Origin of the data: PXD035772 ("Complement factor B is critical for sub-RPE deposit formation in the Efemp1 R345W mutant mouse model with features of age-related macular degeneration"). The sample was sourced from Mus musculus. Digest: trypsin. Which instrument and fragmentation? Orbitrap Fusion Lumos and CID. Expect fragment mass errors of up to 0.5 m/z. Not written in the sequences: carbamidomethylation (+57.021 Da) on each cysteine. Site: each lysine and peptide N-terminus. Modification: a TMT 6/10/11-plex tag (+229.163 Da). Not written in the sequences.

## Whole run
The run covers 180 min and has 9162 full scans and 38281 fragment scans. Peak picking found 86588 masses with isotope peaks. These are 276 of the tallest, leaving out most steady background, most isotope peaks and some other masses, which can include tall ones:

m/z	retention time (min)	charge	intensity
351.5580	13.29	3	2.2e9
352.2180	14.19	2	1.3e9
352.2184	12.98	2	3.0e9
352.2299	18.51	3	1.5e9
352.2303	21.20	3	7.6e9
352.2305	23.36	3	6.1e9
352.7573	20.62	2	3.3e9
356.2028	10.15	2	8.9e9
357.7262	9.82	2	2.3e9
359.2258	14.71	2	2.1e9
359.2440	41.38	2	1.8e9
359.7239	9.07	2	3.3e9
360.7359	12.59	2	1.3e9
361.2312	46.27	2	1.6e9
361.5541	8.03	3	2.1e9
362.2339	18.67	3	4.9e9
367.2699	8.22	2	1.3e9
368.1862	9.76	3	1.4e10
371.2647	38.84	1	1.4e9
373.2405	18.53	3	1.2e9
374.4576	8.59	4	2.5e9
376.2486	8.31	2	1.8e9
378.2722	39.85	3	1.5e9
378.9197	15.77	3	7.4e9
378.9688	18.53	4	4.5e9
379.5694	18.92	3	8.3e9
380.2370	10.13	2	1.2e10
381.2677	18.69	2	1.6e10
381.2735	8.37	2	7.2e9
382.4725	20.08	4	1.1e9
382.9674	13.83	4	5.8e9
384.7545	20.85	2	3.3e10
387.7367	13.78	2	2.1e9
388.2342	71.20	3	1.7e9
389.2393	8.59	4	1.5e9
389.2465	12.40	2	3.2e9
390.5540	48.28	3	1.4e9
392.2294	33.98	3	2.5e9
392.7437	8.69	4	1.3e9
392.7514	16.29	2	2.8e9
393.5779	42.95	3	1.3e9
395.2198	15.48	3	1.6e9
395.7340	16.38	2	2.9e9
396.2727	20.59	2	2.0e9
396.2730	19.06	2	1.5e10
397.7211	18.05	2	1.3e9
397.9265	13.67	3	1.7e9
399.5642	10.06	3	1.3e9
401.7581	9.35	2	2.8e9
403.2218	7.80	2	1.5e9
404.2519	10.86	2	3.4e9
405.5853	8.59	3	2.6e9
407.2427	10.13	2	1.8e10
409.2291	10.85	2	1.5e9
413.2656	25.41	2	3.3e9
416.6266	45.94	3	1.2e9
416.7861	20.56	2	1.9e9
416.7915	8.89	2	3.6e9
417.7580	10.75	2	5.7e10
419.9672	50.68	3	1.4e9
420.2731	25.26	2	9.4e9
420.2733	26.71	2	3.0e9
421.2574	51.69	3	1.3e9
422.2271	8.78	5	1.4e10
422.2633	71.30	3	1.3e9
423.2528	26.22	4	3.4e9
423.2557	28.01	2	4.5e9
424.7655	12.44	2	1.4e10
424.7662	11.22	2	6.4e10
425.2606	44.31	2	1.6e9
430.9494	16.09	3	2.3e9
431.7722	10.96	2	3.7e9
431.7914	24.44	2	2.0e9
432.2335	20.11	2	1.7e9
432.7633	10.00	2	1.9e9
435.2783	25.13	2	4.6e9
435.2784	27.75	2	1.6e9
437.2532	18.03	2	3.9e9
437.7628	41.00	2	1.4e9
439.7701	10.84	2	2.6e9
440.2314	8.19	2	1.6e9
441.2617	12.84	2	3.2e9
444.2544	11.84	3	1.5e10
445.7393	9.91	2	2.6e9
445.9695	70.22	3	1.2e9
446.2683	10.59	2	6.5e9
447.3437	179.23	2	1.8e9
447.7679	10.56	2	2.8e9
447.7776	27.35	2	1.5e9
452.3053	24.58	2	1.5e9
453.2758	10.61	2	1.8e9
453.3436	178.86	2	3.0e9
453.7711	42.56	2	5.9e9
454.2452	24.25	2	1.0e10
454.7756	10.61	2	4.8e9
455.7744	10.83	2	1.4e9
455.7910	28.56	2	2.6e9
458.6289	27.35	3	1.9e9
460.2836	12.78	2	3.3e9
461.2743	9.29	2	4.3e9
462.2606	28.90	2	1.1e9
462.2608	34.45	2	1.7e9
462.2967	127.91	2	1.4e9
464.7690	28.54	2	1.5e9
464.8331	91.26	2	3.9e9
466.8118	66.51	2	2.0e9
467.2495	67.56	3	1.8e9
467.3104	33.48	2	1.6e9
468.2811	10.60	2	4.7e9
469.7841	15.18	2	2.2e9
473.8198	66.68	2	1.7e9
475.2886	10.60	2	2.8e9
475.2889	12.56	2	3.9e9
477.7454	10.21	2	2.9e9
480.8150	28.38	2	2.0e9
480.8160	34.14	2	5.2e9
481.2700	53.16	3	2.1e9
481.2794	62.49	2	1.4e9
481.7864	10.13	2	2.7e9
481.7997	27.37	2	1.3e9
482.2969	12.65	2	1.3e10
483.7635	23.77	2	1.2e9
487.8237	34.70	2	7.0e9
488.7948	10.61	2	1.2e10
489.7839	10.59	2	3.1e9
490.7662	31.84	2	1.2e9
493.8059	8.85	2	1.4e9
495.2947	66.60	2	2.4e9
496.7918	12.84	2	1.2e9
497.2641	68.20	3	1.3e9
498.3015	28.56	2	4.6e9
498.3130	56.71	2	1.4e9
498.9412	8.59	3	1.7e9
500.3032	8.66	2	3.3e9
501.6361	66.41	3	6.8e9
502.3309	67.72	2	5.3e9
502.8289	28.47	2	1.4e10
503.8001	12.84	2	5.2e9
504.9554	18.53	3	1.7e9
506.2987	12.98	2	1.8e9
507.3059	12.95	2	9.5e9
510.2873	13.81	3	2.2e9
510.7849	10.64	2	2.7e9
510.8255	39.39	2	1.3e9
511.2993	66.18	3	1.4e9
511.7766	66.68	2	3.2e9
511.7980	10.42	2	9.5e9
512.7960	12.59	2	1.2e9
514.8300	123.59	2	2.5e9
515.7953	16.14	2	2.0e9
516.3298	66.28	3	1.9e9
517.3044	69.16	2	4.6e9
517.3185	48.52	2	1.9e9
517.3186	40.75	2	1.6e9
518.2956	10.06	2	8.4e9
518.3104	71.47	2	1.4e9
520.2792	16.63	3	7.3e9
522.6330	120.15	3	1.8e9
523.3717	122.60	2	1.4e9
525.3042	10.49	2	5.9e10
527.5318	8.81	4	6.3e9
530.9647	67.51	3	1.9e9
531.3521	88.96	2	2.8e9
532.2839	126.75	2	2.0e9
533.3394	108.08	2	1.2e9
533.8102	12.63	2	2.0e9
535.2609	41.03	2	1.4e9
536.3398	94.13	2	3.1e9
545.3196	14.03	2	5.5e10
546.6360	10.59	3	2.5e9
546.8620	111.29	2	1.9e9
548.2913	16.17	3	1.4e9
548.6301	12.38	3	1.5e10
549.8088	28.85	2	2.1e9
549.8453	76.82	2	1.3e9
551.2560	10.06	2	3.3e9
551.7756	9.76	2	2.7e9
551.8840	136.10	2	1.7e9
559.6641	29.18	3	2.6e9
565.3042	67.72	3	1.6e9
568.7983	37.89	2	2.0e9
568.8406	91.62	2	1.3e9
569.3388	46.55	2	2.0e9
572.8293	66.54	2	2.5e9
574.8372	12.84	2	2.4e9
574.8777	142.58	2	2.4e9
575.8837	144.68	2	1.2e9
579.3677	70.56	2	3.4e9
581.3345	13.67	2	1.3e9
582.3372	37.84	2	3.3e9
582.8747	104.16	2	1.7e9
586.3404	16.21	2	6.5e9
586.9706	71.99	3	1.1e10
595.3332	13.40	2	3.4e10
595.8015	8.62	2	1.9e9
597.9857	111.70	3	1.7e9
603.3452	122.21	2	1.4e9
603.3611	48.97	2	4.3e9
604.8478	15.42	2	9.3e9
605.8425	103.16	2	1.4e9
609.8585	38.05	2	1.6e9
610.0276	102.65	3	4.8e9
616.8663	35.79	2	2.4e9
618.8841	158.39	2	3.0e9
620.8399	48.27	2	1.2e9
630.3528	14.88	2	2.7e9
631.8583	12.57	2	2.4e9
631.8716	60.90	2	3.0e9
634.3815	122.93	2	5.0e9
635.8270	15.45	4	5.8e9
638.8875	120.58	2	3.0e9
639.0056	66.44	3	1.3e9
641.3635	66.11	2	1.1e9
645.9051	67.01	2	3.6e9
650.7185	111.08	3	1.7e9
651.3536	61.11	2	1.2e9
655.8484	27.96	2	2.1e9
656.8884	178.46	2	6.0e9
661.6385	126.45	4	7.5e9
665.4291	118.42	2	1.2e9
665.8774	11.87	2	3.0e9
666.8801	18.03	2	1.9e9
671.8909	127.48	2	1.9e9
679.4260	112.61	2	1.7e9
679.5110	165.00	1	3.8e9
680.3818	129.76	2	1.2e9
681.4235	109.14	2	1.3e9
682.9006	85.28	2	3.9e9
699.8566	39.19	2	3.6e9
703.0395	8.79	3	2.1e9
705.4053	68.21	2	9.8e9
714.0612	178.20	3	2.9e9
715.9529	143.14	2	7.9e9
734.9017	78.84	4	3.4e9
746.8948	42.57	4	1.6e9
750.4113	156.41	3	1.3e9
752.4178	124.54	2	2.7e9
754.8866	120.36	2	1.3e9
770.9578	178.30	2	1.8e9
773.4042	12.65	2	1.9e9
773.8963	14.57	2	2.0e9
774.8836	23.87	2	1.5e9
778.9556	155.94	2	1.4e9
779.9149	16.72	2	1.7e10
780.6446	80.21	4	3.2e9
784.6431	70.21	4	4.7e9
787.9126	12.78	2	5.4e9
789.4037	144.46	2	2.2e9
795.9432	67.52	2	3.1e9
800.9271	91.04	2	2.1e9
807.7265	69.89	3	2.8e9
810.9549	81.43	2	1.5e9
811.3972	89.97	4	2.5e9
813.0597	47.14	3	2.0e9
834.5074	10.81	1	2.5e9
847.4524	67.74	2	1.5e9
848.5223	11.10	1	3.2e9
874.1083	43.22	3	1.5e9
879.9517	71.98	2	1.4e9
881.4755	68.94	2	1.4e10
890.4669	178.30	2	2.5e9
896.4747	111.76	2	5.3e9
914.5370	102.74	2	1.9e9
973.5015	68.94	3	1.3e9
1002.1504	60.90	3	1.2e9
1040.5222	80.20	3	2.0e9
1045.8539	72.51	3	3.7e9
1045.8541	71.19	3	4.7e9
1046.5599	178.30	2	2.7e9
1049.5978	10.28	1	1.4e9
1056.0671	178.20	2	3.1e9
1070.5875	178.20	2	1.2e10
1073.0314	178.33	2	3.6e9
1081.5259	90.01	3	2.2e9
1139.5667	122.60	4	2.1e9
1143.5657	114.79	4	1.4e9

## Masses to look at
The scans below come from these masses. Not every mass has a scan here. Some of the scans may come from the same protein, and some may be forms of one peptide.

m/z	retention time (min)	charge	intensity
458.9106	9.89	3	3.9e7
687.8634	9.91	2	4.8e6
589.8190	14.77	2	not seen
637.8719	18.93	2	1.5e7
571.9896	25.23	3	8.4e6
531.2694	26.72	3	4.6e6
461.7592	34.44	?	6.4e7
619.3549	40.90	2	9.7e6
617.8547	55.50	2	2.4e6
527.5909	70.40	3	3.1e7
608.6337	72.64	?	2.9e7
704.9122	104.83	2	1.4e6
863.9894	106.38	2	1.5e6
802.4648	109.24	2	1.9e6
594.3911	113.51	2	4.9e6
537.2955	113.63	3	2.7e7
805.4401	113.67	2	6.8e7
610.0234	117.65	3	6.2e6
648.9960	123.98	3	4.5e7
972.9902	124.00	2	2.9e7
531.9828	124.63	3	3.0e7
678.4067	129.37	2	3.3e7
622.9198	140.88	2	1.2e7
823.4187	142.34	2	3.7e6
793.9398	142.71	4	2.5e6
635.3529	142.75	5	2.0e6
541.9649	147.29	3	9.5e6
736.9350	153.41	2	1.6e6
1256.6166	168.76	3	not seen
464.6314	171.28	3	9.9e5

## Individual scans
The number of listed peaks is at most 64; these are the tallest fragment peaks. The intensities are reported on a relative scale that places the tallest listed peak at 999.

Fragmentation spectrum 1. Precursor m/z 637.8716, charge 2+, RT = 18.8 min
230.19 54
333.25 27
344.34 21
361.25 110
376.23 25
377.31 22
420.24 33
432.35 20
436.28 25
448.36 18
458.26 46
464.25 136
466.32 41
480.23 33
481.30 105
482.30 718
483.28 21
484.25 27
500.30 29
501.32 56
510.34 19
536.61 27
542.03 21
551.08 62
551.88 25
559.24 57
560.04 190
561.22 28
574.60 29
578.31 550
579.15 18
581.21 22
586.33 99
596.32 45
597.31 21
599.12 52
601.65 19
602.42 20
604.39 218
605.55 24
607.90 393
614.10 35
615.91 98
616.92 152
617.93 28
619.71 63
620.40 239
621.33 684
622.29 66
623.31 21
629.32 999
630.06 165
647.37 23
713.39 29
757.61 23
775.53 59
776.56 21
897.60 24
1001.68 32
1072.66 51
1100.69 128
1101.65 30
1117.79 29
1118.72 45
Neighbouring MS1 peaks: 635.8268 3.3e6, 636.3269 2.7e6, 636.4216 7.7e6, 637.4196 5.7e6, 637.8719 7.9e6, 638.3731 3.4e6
Matches:
#1 NRETIASVR	very strong, 98%
From: DNA-directed RNA polymerase II subunit RPB4 (Polr2d, Q9D7M8)
What each peak is: 361.25 -> y3+ | 432.35 -> y4+ | 775.53 -> y7+ | 466.32 -> y8++ | 500.30 -> b2+ | 1001.68 -> b7+ | 1100.69 -> b8+ | 482.30 -> b2-H2O+ | 713.39 -> b4-NH3+ | 897.60 -> b6-NH3+ | 1072.66 -> a8+ | 776.56 -> y7+ isotope | 1101.65 -> b8+ isotope

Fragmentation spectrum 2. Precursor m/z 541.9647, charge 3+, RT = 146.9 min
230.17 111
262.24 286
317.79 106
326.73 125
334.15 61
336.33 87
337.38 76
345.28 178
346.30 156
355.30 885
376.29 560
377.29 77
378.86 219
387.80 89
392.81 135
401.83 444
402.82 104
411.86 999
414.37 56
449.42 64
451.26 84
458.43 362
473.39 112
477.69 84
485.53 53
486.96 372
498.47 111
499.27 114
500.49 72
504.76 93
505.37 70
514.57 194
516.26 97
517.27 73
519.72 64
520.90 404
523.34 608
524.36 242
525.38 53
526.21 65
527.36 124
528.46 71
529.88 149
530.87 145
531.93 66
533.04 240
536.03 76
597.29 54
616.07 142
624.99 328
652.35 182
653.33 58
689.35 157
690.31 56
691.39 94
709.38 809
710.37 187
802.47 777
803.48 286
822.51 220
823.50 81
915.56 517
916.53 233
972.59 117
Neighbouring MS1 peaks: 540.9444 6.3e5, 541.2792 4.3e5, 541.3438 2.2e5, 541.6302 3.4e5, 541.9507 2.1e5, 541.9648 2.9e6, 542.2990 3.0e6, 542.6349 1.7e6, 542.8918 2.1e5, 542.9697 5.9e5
Matches:
#1 GPDW(+3.99)ILGEM(+15.99)K	strong, 90%
From: NADH dehydrogenase [ubiquinone] flavoprotein 1, mitochondrial (Ndufv1, Q91YT0)
What each peak is: 376.29 -> y1+ | 523.34 -> y2+ | 262.24 -> y2++ | 652.35 -> y3+ | 326.73 -> y3++ | 709.38 -> y4+ | 355.30 -> y4++ | 822.51 -> y5+ | 411.86 -> y5++ | 499.27 -> b3+ | 689.35 -> b4+ | 802.47 -> b5+ | 401.83 -> b5++ | 915.56 -> b6+ | 458.43 -> b6++ | 972.59 -> b7+ | 486.96 -> b7++ | 624.99 -> b9++ | 505.37 -> y2-H2O+ | 691.39 -> y4-H2O+ | 392.81 -> b5-H2O++ | 449.42 -> b6-H2O++ | 616.07 -> b9-H2O++ | 536.03 -> precursor-H2O+++ | 377.29 -> y1+ isotope | 524.36 -> y2+ isotope | 653.33 -> y3+ isotope | 690.31 -> b4+ isotope | 710.37 -> y4+ isotope | 803.48 -> b5+ isotope | 823.50 -> y5+ isotope | 916.53 -> b6+ isotope

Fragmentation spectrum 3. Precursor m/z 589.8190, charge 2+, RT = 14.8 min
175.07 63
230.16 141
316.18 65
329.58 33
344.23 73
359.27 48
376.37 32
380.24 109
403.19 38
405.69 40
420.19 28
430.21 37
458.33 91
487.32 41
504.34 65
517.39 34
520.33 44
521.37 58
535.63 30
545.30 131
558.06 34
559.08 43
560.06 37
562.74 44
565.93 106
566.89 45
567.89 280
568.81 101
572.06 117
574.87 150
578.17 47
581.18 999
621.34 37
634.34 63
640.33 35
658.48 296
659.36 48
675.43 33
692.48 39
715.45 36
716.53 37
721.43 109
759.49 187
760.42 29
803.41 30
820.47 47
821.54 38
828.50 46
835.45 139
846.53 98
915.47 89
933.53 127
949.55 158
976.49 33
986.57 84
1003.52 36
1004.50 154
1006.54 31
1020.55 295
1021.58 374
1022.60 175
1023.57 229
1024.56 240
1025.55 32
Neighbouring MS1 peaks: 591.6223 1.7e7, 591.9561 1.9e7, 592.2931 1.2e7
Matches:
#1 NNSITSSAR	very strong, 99%
From: Mitotic spindle assembly checkpoint protein MAD1 (Mad1l1, Q9WTX8)
What each peak is: 175.07 -> y1+ | 420.19 -> y4+ | 521.37 -> y5+ | 634.34 -> y6+ | 721.43 -> y7+ | 835.45 -> y8+ | 344.23 -> b1+ | 458.33 -> b2+ | 545.30 -> b3+ | 658.48 -> b4+ | 759.49 -> b5+ | 846.53 -> b6+ | 933.53 -> b7+ | 1004.50 -> b8+ | 403.19 -> y4-NH3+ | 504.34 -> y5-NH3+ | 640.33 -> b4-H2O+ | 828.50 -> b6-H2O+ | 915.47 -> b7-H2O+ | 986.57 -> b8-H2O+ | 430.21 -> a2+ | 517.39 -> a3+ | 581.18 -> precursor-H2O++ | 659.36 -> b4+ isotope | 760.42 -> b5+ isotope

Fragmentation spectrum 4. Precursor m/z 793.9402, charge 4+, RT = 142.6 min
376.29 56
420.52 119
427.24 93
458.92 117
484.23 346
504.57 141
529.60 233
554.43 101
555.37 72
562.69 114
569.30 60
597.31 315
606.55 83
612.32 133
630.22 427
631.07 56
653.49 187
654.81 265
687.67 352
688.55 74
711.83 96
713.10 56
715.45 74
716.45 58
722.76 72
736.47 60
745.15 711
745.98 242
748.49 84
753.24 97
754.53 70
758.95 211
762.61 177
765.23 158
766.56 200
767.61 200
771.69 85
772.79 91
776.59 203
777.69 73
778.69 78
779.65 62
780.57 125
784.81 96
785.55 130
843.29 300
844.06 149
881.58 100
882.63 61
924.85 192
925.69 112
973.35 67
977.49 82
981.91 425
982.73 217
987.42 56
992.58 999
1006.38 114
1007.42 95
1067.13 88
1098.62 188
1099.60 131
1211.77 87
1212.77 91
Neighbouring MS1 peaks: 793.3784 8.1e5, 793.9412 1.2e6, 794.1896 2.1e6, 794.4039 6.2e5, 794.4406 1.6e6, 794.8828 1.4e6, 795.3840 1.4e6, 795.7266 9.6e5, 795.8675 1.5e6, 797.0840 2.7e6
Matches:
#1 PGAVVIDCGINYVPDDTKPNGRK	very strong, 99%
From: C-1-tetrahydrofolate synthase, cytoplasmic (Mthfd1, Q922D8)
What each peak is: 376.29 -> y1+ | 630.22 -> y7++ | 687.67 -> y8++ | 981.91 -> y13++ | 554.43 -> b4+ | 653.49 -> b5+ | 766.56 -> b6+ | 881.58 -> b7+ | 1098.62 -> b9+ | 1211.77 -> b10+ | 745.15 -> b12++ | 748.49 -> b6-H2O+ | 785.55 -> b13-H2O++ | 427.24 -> a3+ | 843.29 -> y11++ or b14++ | 882.63 -> b7+ isotope | 1099.60 -> b9+ isotope

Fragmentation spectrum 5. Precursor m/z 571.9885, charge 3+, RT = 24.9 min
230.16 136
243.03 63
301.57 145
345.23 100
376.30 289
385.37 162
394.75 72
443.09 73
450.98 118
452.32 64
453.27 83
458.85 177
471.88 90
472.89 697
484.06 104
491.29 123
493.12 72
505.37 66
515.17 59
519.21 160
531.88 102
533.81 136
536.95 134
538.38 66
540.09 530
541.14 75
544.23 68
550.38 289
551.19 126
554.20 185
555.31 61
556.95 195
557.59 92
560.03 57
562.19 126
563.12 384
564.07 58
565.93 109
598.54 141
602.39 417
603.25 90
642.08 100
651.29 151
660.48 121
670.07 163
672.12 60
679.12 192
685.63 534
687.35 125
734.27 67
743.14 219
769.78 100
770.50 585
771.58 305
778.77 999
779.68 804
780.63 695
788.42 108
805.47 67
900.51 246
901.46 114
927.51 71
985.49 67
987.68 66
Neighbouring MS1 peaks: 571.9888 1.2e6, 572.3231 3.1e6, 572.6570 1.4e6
Matches:
#1 DSSPATRPAPEK	very strong, 99%
From: Centrosomal protein of 170 kDa protein B (Cep170b, Q80U49)
What each peak is: 376.30 -> y1+ | 505.37 -> y2+ | 602.39 -> y3+ | 770.50 -> y5+ | 598.54 -> y9++ | 642.08 -> y10++ | 685.63 -> y11++ | 345.23 -> b1+ | 519.21 -> b3+ | 687.35 -> b5+ | 788.42 -> b6+ | 394.75 -> b6++ | 472.89 -> b7++ | 556.95 -> b9++ | 670.07 -> b11++ | 927.51 -> b7-NH3+ | 491.29 -> a3+ | 603.25 -> y3+ isotope | 771.58 -> y5+ isotope

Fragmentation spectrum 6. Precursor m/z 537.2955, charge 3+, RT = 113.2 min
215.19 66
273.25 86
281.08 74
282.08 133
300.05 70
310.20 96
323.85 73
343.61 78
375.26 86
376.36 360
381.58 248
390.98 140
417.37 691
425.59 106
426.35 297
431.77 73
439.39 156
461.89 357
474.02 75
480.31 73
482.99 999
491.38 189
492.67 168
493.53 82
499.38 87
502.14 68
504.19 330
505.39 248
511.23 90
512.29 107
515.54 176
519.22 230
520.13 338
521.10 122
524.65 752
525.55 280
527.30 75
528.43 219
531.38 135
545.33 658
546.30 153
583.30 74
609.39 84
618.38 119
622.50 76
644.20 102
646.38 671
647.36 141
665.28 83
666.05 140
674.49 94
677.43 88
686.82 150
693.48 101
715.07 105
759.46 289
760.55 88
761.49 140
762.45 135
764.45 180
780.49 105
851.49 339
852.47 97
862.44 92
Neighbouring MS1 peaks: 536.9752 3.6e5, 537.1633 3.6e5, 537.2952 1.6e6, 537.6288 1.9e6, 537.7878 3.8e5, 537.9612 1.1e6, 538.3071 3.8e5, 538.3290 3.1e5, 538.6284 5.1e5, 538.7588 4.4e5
Matches:
#1 SFSAASAITPSVSR	very strong, 99%
From: Keratin, type II cytoskeletal 5 (Krt5, Q922U2) (or a close relative)
What each peak is: 545.33 -> y5+ | 646.38 -> y6+ | 323.85 -> y6++ | 759.46 -> y7+ | 622.50 -> b4+ | 693.48 -> b5+ | 780.49 -> b6+ | 851.49 -> b7+ | 426.35 -> b7++ | 482.99 -> b8++ | 527.30 -> y5-H2O+ | 417.37 -> b7-H2O++ | 474.02 -> b8-H2O++ | 524.65 -> b9-H2O++ | 666.05 -> b12-H2O++ | 531.38 -> precursor-H2O+++ | 546.30 -> y5+ isotope | 760.55 -> y7+ isotope | 852.47 -> b7+ isotope

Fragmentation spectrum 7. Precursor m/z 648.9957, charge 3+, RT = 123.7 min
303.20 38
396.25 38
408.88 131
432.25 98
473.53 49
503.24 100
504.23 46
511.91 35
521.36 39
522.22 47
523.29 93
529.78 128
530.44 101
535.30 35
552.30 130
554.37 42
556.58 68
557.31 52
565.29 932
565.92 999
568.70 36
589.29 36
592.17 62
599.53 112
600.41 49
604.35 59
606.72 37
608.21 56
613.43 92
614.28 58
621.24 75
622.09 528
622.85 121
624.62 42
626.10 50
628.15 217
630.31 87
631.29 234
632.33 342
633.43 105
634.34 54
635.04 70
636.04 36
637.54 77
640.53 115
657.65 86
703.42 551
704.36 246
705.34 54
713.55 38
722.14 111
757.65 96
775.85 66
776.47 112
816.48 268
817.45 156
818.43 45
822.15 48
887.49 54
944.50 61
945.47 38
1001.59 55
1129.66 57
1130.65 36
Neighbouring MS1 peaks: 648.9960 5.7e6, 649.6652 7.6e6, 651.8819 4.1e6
Matches:
#1 QCANLQNAIAEAEQR	very strong, 99%
From: Keratin, type II cytoskeletal 5 (Krt5, Q922U2) (or a close relative)
What each peak is: 303.20 -> y2+ | 432.25 -> y3+ | 503.24 -> y4+ | 632.33 -> y5+ | 408.88 -> y7++ | 887.49 -> y8+ | 1001.59 -> y9+ | 589.29 -> b3+ | 944.50 -> b6+ | 529.78 -> b7++ | 657.65 -> b10++ | 722.14 -> b11++ | 757.65 -> b12++ | 822.15 -> b13++ | 565.29 -> y10++ or b8++ | 622.09 -> y11++ or b9++ | 703.42 -> y6+ or b4+ | 816.48 -> y7+ or b5+ | 504.23 -> y4+ isotope | 633.43 -> y5+ isotope | 945.47 -> b6+ isotope

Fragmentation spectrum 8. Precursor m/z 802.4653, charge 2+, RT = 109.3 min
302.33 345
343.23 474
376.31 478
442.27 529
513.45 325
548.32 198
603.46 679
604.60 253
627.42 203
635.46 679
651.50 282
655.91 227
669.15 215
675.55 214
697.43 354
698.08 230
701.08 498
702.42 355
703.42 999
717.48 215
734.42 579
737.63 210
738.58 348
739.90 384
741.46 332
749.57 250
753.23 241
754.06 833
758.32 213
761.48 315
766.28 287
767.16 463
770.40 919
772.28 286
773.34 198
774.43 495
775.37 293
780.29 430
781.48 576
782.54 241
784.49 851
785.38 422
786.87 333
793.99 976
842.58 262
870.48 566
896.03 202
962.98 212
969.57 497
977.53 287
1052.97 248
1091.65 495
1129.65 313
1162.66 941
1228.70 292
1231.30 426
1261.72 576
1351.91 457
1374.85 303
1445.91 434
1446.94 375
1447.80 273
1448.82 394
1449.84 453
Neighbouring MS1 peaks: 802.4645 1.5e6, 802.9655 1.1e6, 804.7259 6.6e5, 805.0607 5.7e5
Matches:
#1 LVANNEVCVK	very strong, 99%
From: Kelch-like protein 11 (Klhl11, Q8CE33)
What each peak is: 376.31 -> y1+ | 635.46 -> y3+ | 734.42 -> y4+ | 977.53 -> y6+ | 1091.65 -> y7+ | 1162.66 -> y8+ | 1261.72 -> y9+ | 343.23 -> b1+ | 442.27 -> b2+ | 513.45 -> b3+ | 627.42 -> b4+ | 741.46 -> b5+ | 870.48 -> b6+ | 969.57 -> b7+ | 1129.65 -> b8+ | 1228.70 -> b9+ | 717.48 -> y4-NH3+

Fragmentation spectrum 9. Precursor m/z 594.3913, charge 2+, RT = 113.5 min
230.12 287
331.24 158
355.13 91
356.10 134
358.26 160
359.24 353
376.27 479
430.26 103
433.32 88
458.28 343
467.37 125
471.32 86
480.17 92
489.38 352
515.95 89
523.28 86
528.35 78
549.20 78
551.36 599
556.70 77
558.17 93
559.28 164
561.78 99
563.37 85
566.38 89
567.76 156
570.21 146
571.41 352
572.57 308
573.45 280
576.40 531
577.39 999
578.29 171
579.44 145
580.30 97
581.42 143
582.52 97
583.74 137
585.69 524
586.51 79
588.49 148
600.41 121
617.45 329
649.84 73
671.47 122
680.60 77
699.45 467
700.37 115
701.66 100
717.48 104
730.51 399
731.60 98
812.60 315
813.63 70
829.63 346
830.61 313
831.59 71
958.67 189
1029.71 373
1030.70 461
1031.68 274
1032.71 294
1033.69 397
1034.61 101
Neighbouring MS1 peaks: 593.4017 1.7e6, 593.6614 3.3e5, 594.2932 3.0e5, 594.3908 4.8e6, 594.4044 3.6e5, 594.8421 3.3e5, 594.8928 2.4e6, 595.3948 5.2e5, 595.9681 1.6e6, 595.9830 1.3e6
Matches:
#1 EVIGALK	weak, 45%
#2 EVLGALK	weak, 45%
From: Olfactory receptor (Or10p1, Q8VGJ1)
What each peak is, assuming the first: 376.27 -> y1+ | 489.38 -> y2+ | 617.45 -> y4+ | 730.51 -> y5+ | 829.63 -> y6+ | 359.24 -> b1+ | 458.28 -> b2+ | 571.41 -> b3+ | 699.45 -> b5+ | 812.60 -> b6+ | 358.26 -> y1-H2O+ | 471.32 -> y2-H2O+ | 331.24 -> a1+ | 430.26 -> a2+ | 671.47 -> a5+ | 600.41 -> y4-NH3+ or a4+ | 585.69 -> precursor-H2O++ | 700.37 -> b5+ isotope | 731.60 -> y5+ isotope | 813.63 -> b6+ isotope

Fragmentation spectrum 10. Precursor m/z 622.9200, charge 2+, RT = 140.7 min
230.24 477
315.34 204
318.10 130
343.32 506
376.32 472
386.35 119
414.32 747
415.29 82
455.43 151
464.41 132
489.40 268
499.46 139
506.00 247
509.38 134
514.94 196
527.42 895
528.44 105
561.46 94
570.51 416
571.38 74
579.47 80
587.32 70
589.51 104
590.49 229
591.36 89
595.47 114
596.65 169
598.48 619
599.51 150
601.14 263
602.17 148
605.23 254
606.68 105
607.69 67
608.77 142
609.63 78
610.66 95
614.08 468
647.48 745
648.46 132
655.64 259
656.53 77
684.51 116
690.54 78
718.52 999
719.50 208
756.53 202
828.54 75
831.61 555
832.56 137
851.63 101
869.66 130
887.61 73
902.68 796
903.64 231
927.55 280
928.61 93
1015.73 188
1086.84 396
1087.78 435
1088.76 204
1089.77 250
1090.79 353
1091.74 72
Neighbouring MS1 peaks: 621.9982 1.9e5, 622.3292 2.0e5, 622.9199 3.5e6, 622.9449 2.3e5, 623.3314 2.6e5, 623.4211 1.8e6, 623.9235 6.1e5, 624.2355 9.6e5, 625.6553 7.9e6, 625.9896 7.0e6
Matches:
#1 LALQTLK	very strong, 99%
From: Armadillo-like helical domain containing 1 (Armh1, E9Q963)
What each peak is: 376.32 -> y1+ | 489.40 -> y2+ | 590.49 -> y3+ | 718.52 -> y4+ | 831.61 -> y5+ | 902.68 -> y6+ | 343.32 -> b1+ | 414.32 -> b2+ | 527.42 -> b3+ | 655.64 -> b4+ | 756.53 -> b5+ | 869.66 -> b6+ | 509.38 -> b3-H2O+ | 851.63 -> b6-H2O+ | 315.34 -> a1+ | 386.35 -> a2+ | 499.46 -> a3+ | 614.08 -> precursor-H2O++ | 415.29 -> b2+ isotope | 528.44 -> b3+ isotope | 591.36 -> y3+ isotope | 656.53 -> b4+ isotope | 719.50 -> y4+ isotope | 832.56 -> y5+ isotope | 903.64 -> y6+ isotope

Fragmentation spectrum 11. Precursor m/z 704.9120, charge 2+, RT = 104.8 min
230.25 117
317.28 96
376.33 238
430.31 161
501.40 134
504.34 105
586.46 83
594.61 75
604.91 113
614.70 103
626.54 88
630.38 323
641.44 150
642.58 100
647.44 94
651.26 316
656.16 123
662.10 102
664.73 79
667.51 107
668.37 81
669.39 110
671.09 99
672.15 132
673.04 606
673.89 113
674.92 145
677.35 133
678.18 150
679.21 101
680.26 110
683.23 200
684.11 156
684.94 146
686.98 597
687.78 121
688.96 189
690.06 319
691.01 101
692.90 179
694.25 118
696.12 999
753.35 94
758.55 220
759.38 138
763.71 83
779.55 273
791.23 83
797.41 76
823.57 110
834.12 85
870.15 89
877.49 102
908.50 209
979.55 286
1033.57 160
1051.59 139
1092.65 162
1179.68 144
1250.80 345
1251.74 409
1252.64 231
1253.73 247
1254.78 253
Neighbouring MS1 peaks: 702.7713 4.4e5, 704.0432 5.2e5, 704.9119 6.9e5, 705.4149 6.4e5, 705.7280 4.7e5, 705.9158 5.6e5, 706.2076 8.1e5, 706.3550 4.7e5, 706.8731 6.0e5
Matches:
#1 SLAEQFQK	very strong, 99%
From: Ubiquitin carboxyl-terminal hydrolase 54 (Usp54, Q8BL06)
What each peak is: 376.33 -> y1+ | 504.34 -> y2+ | 651.26 -> y3+ | 779.55 -> y4+ | 908.50 -> y5+ | 979.55 -> y6+ | 1092.65 -> y7+ | 317.28 -> b1+ | 430.31 -> b2+ | 501.40 -> b3+ | 630.38 -> b4+ | 758.55 -> b5+ | 1033.57 -> b7+ | 877.49 -> a6+ | 696.12 -> precursor-H2O++ | 759.38 -> b5+ isotope

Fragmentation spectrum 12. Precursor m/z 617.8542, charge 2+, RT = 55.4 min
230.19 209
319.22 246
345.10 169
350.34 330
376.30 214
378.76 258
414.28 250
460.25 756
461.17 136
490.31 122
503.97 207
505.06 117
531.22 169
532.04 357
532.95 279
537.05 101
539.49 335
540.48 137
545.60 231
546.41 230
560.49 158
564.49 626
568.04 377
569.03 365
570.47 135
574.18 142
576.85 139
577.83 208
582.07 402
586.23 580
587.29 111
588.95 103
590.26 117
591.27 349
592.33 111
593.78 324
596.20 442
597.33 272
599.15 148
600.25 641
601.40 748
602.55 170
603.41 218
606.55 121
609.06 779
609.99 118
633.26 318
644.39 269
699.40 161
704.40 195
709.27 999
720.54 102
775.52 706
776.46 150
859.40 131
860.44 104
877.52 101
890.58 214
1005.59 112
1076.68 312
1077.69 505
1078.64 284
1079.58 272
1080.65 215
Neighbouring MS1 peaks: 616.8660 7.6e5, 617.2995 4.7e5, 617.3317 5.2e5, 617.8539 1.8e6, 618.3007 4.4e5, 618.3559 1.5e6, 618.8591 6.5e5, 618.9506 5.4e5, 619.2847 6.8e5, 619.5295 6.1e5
Matches:
#1 DDALTNK	very strong, 99%
From: Centrosomal protein of 170 kDa protein B (Cep170b, Q80U49)
What each peak is: 376.30 -> y1+ | 490.31 -> y2+ | 591.27 -> y3+ | 704.40 -> y4+ | 775.52 -> y5+ | 890.58 -> y6+ | 345.10 -> b1+ | 460.25 -> b2+ | 531.22 -> b3+ | 644.39 -> b4+ | 859.40 -> b6+ | 609.06 -> precursor-H2O++ | 461.17 -> b2+ isotope | 592.33 -> y3+ isotope | 776.46 -> y5+ isotope

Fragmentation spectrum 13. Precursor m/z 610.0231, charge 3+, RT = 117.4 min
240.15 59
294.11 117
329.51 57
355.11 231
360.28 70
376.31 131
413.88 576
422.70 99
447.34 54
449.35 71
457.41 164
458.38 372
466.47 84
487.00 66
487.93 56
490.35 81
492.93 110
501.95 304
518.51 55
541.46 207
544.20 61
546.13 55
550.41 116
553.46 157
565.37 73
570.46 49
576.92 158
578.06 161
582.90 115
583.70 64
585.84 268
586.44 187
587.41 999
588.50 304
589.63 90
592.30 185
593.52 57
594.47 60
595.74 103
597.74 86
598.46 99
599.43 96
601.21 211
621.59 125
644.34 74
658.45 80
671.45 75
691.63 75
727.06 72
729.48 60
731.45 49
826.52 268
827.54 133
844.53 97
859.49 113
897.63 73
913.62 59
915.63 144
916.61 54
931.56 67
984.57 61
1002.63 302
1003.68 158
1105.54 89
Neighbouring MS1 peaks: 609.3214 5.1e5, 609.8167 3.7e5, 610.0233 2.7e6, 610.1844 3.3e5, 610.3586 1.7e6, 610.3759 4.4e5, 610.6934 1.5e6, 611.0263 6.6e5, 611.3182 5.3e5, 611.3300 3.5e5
Matches:
#1 SVVESIASPAAPNK	very strong, 99%
From: Serine/threonine-protein kinase PAK 3 (Pak3, Q61036)
What each peak is: 376.31 -> y1+ | 490.35 -> y2+ | 587.41 -> y3+ | 658.45 -> y4+ | 729.48 -> y5+ | 826.52 -> y6+ | 413.88 -> y6++ | 913.62 -> y7+ | 457.41 -> y7++ | 644.34 -> b4+ | 731.45 -> b5+ | 844.53 -> b6+ | 915.63 -> b7+ | 458.38 -> b7++ | 1002.63 -> b8+ | 501.95 -> b8++ | 550.41 -> b9++ | 585.84 -> b10++ | 621.59 -> b11++ | 727.06 -> b13++ | 570.46 -> y3-NH3+ | 897.63 -> b7-H2O+ | 541.46 -> b9-H2O++ | 576.92 -> b10-H2O++ | 492.93 -> y8++ or b8-H2O++ | 588.50 -> y3+ isotope | 827.54 -> y6+ isotope | 916.61 -> b7+ isotope | 1003.68 -> b8+ isotope

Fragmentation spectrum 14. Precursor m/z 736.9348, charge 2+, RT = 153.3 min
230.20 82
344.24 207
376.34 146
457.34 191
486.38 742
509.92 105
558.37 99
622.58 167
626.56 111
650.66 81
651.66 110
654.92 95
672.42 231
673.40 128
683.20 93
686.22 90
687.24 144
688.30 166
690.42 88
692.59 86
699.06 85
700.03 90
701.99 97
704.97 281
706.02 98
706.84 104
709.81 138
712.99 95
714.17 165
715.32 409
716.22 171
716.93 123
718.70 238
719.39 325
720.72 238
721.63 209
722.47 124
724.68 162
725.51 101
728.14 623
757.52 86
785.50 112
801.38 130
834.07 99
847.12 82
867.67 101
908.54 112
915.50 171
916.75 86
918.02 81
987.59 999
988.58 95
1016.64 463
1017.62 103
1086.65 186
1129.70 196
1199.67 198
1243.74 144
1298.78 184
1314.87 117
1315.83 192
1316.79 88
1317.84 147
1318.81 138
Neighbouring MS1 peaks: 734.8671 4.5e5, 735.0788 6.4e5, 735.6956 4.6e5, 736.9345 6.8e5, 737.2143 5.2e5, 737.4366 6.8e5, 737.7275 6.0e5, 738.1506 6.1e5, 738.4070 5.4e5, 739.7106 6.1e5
Matches:
#1 NITNLSDVIVR	very strong, 99%
From: Glutamate rich 1 (Erich1, E9PY43)
What each peak is: 486.38 -> y4+ | 688.30 -> y6+ | 801.38 -> y7+ | 915.50 -> y8+ | 1016.64 -> y9+ | 1129.70 -> y10+ | 344.24 -> b1+ | 457.34 -> b2+ | 558.37 -> b3+ | 672.42 -> b4+ | 785.50 -> b5+ | 987.59 -> b7+ | 1086.65 -> b8+ | 1199.67 -> b9+ | 1298.78 -> b10+ | 757.52 -> a5+ | 728.14 -> precursor-H2O++ | 673.40 -> b4+ isotope | 988.58 -> b7+ isotope | 1017.62 -> y9+ isotope

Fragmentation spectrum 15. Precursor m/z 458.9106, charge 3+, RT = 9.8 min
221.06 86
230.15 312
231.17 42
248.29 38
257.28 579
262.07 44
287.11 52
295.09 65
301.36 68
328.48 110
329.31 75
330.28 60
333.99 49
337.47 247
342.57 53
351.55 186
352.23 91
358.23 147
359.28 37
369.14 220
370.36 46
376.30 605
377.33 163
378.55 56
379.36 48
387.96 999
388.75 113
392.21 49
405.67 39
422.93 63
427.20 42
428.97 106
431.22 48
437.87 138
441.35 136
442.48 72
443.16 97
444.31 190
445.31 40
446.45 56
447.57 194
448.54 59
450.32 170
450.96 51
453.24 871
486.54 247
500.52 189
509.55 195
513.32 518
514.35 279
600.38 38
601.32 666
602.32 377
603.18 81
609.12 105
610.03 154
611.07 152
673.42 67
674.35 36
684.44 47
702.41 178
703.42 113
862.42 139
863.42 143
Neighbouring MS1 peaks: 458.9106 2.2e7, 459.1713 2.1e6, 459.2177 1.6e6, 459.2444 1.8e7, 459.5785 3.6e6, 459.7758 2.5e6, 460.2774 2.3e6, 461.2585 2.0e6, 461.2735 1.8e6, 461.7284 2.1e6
Matches:
#1 QQDTCHK	very strong, 99%
From: Microtubule-actin cross-linking factor 1, isoforms 1/2/3/4 (Macf1, Q9QXZ0)
What each peak is: 376.30 -> y1+ | 513.32 -> y2+ | 257.28 -> y2++ | 673.42 -> y3+ | 387.96 -> y4++ | 509.55 -> y6++ | 358.23 -> b1+ | 601.32 -> b3+ | 702.41 -> b4+ | 862.42 -> b5+ | 500.52 -> b6++ or y6-H2O++ | 453.24 -> precursor-H2O+++ | 377.33 -> y1+ isotope | 674.35 -> y3+ isotope

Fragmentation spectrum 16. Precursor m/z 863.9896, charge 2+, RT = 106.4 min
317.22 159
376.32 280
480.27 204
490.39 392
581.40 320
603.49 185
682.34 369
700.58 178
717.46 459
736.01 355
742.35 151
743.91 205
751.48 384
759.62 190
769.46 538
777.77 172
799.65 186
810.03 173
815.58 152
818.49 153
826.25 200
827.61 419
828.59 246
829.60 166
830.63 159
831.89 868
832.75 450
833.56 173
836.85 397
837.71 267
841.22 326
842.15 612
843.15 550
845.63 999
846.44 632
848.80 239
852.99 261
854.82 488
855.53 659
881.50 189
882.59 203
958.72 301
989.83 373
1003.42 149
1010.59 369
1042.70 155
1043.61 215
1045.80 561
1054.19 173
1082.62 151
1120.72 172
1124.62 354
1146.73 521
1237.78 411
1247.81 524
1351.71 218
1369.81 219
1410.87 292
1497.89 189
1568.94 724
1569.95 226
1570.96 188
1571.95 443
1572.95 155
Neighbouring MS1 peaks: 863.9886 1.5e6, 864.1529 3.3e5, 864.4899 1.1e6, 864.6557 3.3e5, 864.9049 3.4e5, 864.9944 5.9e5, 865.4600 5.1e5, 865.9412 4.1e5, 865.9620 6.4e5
Matches:
#1 SYTTSIQNLNK	very strong, 99%
From: Lactotransferrin (Ltf, P08071)
What each peak is: 376.32 -> y1+ | 490.39 -> y2+ | 603.49 -> y3+ | 717.46 -> y4+ | 845.63 -> y5+ | 958.72 -> y6+ | 1045.80 -> y7+ | 1146.73 -> y8+ | 1247.81 -> y9+ | 1410.87 -> y10+ | 317.22 -> b1+ | 480.27 -> b2+ | 581.40 -> b3+ | 682.34 -> b4+ | 769.46 -> b5+ | 882.59 -> b6+ | 1010.59 -> b7+ | 1124.62 -> b8+ | 1237.78 -> b9+ | 1351.71 -> b10+ | 700.58 -> y4-NH3+ | 751.48 -> b5-H2O+ | 854.82 -> precursor-H2O++ | 846.44 -> y5+ isotope

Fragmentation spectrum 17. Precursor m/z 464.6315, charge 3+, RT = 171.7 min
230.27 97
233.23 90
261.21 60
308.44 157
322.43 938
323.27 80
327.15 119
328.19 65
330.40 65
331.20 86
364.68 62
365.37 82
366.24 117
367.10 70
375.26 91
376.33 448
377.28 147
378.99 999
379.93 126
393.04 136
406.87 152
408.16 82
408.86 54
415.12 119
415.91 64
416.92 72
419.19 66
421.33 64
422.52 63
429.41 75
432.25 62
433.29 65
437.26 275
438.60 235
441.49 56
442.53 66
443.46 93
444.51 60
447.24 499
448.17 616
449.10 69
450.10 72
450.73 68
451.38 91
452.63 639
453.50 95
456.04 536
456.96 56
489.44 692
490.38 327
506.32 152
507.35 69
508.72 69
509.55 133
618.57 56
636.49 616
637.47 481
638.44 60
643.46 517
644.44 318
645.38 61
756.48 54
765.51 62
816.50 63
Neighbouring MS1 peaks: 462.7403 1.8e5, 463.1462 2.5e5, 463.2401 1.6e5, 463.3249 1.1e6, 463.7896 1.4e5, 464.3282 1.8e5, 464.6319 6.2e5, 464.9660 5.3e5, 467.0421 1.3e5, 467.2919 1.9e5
Matches:
#1 LYHLFLK	moderate, 70%
From: Succinate--CoA ligase [GDP-forming] subunit beta, mitochondrial (Suclg2, Q9Z2I8), if the peptide is right
What each peak is: 376.33 -> y1+ | 489.44 -> y2+ | 636.49 -> y3+ | 375.26 -> y4++ | 506.32 -> b2+ | 643.46 -> b3+ | 322.43 -> b3++ | 756.48 -> b4+ | 378.99 -> b4++ | 452.63 -> b5++ | 443.46 -> b5-H2O++ | 377.28 -> y1+ isotope | 507.35 -> b2+ isotope

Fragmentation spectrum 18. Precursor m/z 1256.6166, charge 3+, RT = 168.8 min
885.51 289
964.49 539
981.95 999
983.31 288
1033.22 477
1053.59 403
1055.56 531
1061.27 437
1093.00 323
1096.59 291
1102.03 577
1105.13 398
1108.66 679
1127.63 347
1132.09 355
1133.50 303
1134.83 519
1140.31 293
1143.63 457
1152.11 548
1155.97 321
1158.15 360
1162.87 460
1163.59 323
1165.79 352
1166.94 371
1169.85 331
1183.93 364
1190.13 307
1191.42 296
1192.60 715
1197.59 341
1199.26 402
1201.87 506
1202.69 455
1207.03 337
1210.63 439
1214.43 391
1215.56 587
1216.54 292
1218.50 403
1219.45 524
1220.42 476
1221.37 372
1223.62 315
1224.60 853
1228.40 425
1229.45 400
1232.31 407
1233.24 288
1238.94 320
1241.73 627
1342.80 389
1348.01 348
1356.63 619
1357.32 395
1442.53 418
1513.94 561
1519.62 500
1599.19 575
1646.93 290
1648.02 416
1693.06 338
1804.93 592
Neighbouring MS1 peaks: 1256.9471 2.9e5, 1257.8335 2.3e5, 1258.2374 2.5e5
Matches:
#1 GGGGLGLGSGLSVGGSGFSAGSSQGGM(+15.99)SFGSGGGSGSSVK at M+1	moderate, 65%
From: Keratin, type II cytoskeletal 5 (Krt5, Q922U2) (or a close relative), if the peptide is right
What each peak is: 964.49 -> y9+ | 1108.66 -> y11+ | 1342.80 -> y13+ | 981.95 -> y20++ | 1061.27 -> y22++ | 1134.83 -> y23++ | 1207.03 -> y25++ | 1356.63 -> y29++ | 1513.94 -> y33++ | 885.51 -> b9+ | 1055.56 -> b11+ | 1241.73 -> b13+ | 1804.93 -> b20+ | 1646.93 -> b18+ or b38++

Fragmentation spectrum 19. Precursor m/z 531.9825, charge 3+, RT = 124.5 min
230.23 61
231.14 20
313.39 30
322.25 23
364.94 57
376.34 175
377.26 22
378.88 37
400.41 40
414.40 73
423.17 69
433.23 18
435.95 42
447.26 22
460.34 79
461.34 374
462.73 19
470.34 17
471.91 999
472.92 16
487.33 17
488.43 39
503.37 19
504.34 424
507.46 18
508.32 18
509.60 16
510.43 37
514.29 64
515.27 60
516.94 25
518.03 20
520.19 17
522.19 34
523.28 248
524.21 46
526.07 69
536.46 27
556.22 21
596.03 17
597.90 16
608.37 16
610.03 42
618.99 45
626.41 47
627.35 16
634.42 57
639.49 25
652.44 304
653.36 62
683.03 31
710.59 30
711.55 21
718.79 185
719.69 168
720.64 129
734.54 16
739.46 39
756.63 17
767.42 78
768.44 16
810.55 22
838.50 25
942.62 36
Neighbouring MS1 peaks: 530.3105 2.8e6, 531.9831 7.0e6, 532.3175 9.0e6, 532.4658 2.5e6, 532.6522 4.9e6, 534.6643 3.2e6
Matches:
#1 RLGSLADEFK	very strong, 99%
From: X-ray repair cross-complementing protein 6 (Xrcc6, P23475)
What each peak is: 376.34 -> y1+ | 523.28 -> y2+ | 652.44 -> y3+ | 767.42 -> y4+ | 838.50 -> y5+ | 378.88 -> b5++ | 414.40 -> b6++ | 942.62 -> b7+ | 471.91 -> b7++ | 536.46 -> b8++ | 610.03 -> b9++ | 634.42 -> y3-H2O+ | 626.41 -> b4-NH3+ | 377.26 -> y1+ isotope | 524.21 -> y2+ isotope | 627.35 -> b4-NH3+ isotope | 653.36 -> y3+ isotope | 768.44 -> y4+ isotope

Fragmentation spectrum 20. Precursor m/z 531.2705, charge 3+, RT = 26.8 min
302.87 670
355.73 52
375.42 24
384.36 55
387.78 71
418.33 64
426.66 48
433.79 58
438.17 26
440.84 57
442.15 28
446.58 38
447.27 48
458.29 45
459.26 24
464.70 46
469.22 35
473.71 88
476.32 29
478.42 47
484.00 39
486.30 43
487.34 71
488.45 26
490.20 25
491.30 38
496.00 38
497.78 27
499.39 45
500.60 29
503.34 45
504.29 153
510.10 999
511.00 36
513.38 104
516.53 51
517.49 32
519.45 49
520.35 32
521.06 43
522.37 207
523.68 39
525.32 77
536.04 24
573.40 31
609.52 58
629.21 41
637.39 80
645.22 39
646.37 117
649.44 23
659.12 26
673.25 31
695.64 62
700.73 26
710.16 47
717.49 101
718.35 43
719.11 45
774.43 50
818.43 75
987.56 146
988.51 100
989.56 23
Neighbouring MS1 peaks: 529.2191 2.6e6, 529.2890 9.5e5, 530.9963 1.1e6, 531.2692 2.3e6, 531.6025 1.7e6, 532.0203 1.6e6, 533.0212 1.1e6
Matches:
#1 SSLEATHDM(+15.99)VTR	very strong, 99%
From: Microtubule-actin cross-linking factor 1, isoforms 1/2/3/4 (Macf1, Q9QXZ0)
What each peak is: 522.37 -> y4+ | 637.39 -> y5+ | 774.43 -> y6+ | 387.78 -> y6++ | 473.71 -> y8++ | 646.37 -> b4+ | 717.49 -> b5+ | 818.43 -> b6+ | 504.29 -> y4-H2O+ | 499.39 -> b3-H2O+ | 718.35 -> b5+ isotope

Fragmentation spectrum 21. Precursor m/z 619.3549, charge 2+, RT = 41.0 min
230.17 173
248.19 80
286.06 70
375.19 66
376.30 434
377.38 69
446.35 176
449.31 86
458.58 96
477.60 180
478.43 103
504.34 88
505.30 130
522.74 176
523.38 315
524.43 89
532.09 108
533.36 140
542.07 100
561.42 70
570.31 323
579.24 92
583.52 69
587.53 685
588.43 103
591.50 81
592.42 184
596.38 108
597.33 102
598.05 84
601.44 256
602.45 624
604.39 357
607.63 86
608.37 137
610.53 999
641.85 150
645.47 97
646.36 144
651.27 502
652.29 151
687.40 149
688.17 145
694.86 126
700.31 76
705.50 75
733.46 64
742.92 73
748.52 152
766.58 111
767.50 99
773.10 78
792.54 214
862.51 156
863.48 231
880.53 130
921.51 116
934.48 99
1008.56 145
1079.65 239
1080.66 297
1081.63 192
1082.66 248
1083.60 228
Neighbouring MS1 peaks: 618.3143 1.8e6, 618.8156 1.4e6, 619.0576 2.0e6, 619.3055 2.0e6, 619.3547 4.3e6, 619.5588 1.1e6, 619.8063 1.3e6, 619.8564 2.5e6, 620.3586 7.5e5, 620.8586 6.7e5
Matches:
#1 SESLSEK	very strong, 99%
From: Ras-specific guanine nucleotide-releasing factor RalGPS2 (Ralgps2, Q9ERD6) (or a close relative)
What each peak is: 376.30 -> y1+ | 592.42 -> y3+ | 792.54 -> y5+ | 921.51 -> y6+ | 446.35 -> b2+ | 533.36 -> b3+ | 646.36 -> b4+ | 733.46 -> b5+ | 862.51 -> b6+ | 505.30 -> a3+ or y2+ | 610.53 -> precursor-H2O++ | 377.38 -> y1+ isotope

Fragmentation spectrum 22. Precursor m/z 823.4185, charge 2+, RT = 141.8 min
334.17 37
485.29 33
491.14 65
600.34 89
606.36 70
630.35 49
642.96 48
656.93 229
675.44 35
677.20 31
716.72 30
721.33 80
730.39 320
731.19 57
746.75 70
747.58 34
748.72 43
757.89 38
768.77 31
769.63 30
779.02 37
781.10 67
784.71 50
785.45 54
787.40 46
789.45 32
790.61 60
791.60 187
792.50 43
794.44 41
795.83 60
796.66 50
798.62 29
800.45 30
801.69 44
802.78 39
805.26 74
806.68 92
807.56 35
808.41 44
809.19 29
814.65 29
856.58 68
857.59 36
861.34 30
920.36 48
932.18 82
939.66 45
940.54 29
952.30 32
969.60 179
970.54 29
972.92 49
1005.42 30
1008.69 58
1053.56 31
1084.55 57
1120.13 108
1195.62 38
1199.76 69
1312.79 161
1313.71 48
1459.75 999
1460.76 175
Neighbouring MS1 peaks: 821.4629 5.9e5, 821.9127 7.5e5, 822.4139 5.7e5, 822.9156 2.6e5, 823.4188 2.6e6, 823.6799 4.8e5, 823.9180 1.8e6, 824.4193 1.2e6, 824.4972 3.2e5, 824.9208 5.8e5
Matches:
#1 LEQGQAIDDLM(+15.99)PA	very strong, 99%
From: Creatine kinase B-type (Ckb, Q04447)
What each peak is: 334.17 -> y3+ | 677.20 -> y6+ | 861.34 -> y8+ | 600.34 -> b3+ | 785.45 -> b5+ | 856.58 -> b6+ | 969.60 -> b7+ | 1084.55 -> b8+ | 1199.76 -> b9+ | 1312.79 -> b10+ | 1459.75 -> b11+ | 857.59 -> b6+ isotope | 970.54 -> b7+ isotope | 1313.71 -> b10+ isotope | 1460.76 -> b11+ isotope

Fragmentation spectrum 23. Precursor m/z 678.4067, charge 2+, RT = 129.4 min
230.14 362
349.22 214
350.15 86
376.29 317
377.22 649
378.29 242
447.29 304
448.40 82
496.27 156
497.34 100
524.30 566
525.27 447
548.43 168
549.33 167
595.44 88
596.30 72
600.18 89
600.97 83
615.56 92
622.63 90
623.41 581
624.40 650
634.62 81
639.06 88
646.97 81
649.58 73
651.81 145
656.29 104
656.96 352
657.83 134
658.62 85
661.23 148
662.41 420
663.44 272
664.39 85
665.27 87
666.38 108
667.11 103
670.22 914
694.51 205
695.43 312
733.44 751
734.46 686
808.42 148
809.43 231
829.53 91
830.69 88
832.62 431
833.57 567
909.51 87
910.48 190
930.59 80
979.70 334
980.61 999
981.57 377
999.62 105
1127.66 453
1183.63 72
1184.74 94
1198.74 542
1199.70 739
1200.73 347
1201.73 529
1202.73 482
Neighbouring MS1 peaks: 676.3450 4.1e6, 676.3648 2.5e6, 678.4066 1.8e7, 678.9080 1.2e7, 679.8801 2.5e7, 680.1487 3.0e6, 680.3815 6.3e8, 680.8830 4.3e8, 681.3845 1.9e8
Matches:
#1 FFVANTAK	very strong, 99%
From: Succinate--CoA ligase [GDP-forming] subunit beta, mitochondrial (Suclg2, Q9Z2I8)
What each peak is: 376.29 -> y1+ | 447.29 -> y2+ | 548.43 -> y3+ | 662.41 -> y4+ | 733.44 -> y5+ | 832.62 -> y6+ | 979.70 -> y7+ | 377.22 -> b1+ | 524.30 -> b2+ | 623.41 -> b3+ | 694.51 -> b4+ | 808.42 -> b5+ | 909.51 -> b6+ | 980.61 -> b7+ | 349.22 -> a1+ | 496.27 -> a2+ | 595.44 -> a3+ | 666.38 -> a4+ | 448.40 -> y2+ isotope | 981.57 -> b7+ isotope

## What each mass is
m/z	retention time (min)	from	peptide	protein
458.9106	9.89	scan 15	QQDTCHK	Macf1
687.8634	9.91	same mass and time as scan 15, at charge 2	QQDTCHK	Macf1
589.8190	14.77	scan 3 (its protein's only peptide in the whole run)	NNSITSSAR	Mad1l1 (rests on one peptide)
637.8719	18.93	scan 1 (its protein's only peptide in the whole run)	NRETIASVR	Polr2d (rests on one peptide)
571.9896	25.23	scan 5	DSSPATRPAPEK	Cep170b
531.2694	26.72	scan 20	SSLEATHDM(+15.99)VTR	Macf1
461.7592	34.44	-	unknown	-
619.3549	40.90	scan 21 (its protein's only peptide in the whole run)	SESLSEK	Ralgps2 (or a close relative) (rests on one peptide)
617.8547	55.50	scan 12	DDALTNK	Cep170b
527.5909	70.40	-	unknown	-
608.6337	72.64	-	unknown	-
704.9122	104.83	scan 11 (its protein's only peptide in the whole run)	SLAEQFQK	Usp54 (rests on one peptide)
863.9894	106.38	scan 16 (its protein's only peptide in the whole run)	SYTTSIQNLNK	Ltf (rests on one peptide)
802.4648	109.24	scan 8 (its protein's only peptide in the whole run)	LVANNEVCVK	Klhl11 (rests on one peptide)
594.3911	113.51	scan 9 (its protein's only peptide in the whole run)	EVIGALK (I or L uncertain)	Or10p1 (rests on one peptide)
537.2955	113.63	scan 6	SFSAASAITPSVSR	Krt5 (or a close relative)
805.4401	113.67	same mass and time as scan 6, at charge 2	SFSAASAITPSVSR	Krt5 (or a close relative)
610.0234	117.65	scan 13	SVVESIASPAAPNK	Pak3
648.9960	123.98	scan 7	QCANLQNAIAEAEQR	Krt5 (or a close relative)
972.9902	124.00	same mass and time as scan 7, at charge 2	QCANLQNAIAEAEQR	Krt5 (or a close relative)
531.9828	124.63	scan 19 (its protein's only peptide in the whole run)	RLGSLADEFK	Xrcc6 (rests on one peptide)
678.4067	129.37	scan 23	FFVANTAK	Suclg2
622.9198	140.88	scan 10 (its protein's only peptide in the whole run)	LALQTLK	Armh1 (rests on one peptide)
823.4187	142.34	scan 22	LEQGQAIDDLM(+15.99)PA	Ckb
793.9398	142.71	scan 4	PGAVVIDCGINYVPDDTKPNGRK	Mthfd1
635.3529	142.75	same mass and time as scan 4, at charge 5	PGAVVIDCGINYVPDDTKPNGRK	Mthfd1
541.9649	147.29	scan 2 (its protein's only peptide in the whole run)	GPDW(+3.99)ILGEM(+15.99)K	Ndufv1 (rests on one peptide)
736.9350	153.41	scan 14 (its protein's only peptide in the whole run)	NITNLSDVIVR	Erich1 (rests on one peptide)
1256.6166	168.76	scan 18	GGGGLGLGSGLSVGGSGFSAGSSQGGM(+15.99)SFGSGGGSGSSVK at M+1 (uncertain)	Krt5 (or a close relative), if the peptide is right
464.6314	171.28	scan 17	LYHLFLK (uncertain)	Suclg2, if the peptide is right

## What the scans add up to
- Scans 5 and 12: 2 peptides of Centrosomal protein of 170 kDa protein B (Cep170b, Q80U49). These scans cover residues 508-519 and 1400-1406 of its 1574 residues.
- Scans 6 and 7: 2 peptides of Keratin, type II cytoskeletal 5 (Krt5, Q922U2). These scans cover residues 16-29 and 400-414 of its 580 residues. Scan 18 may belong here too.
- Scans 15 and 20: 2 peptides of Microtubule-actin cross-linking factor 1, isoforms 1/2/3/4 (Macf1, Q9QXZ0). These scans cover residues 3575-3581 and 4129-4140 of its 7354 residues.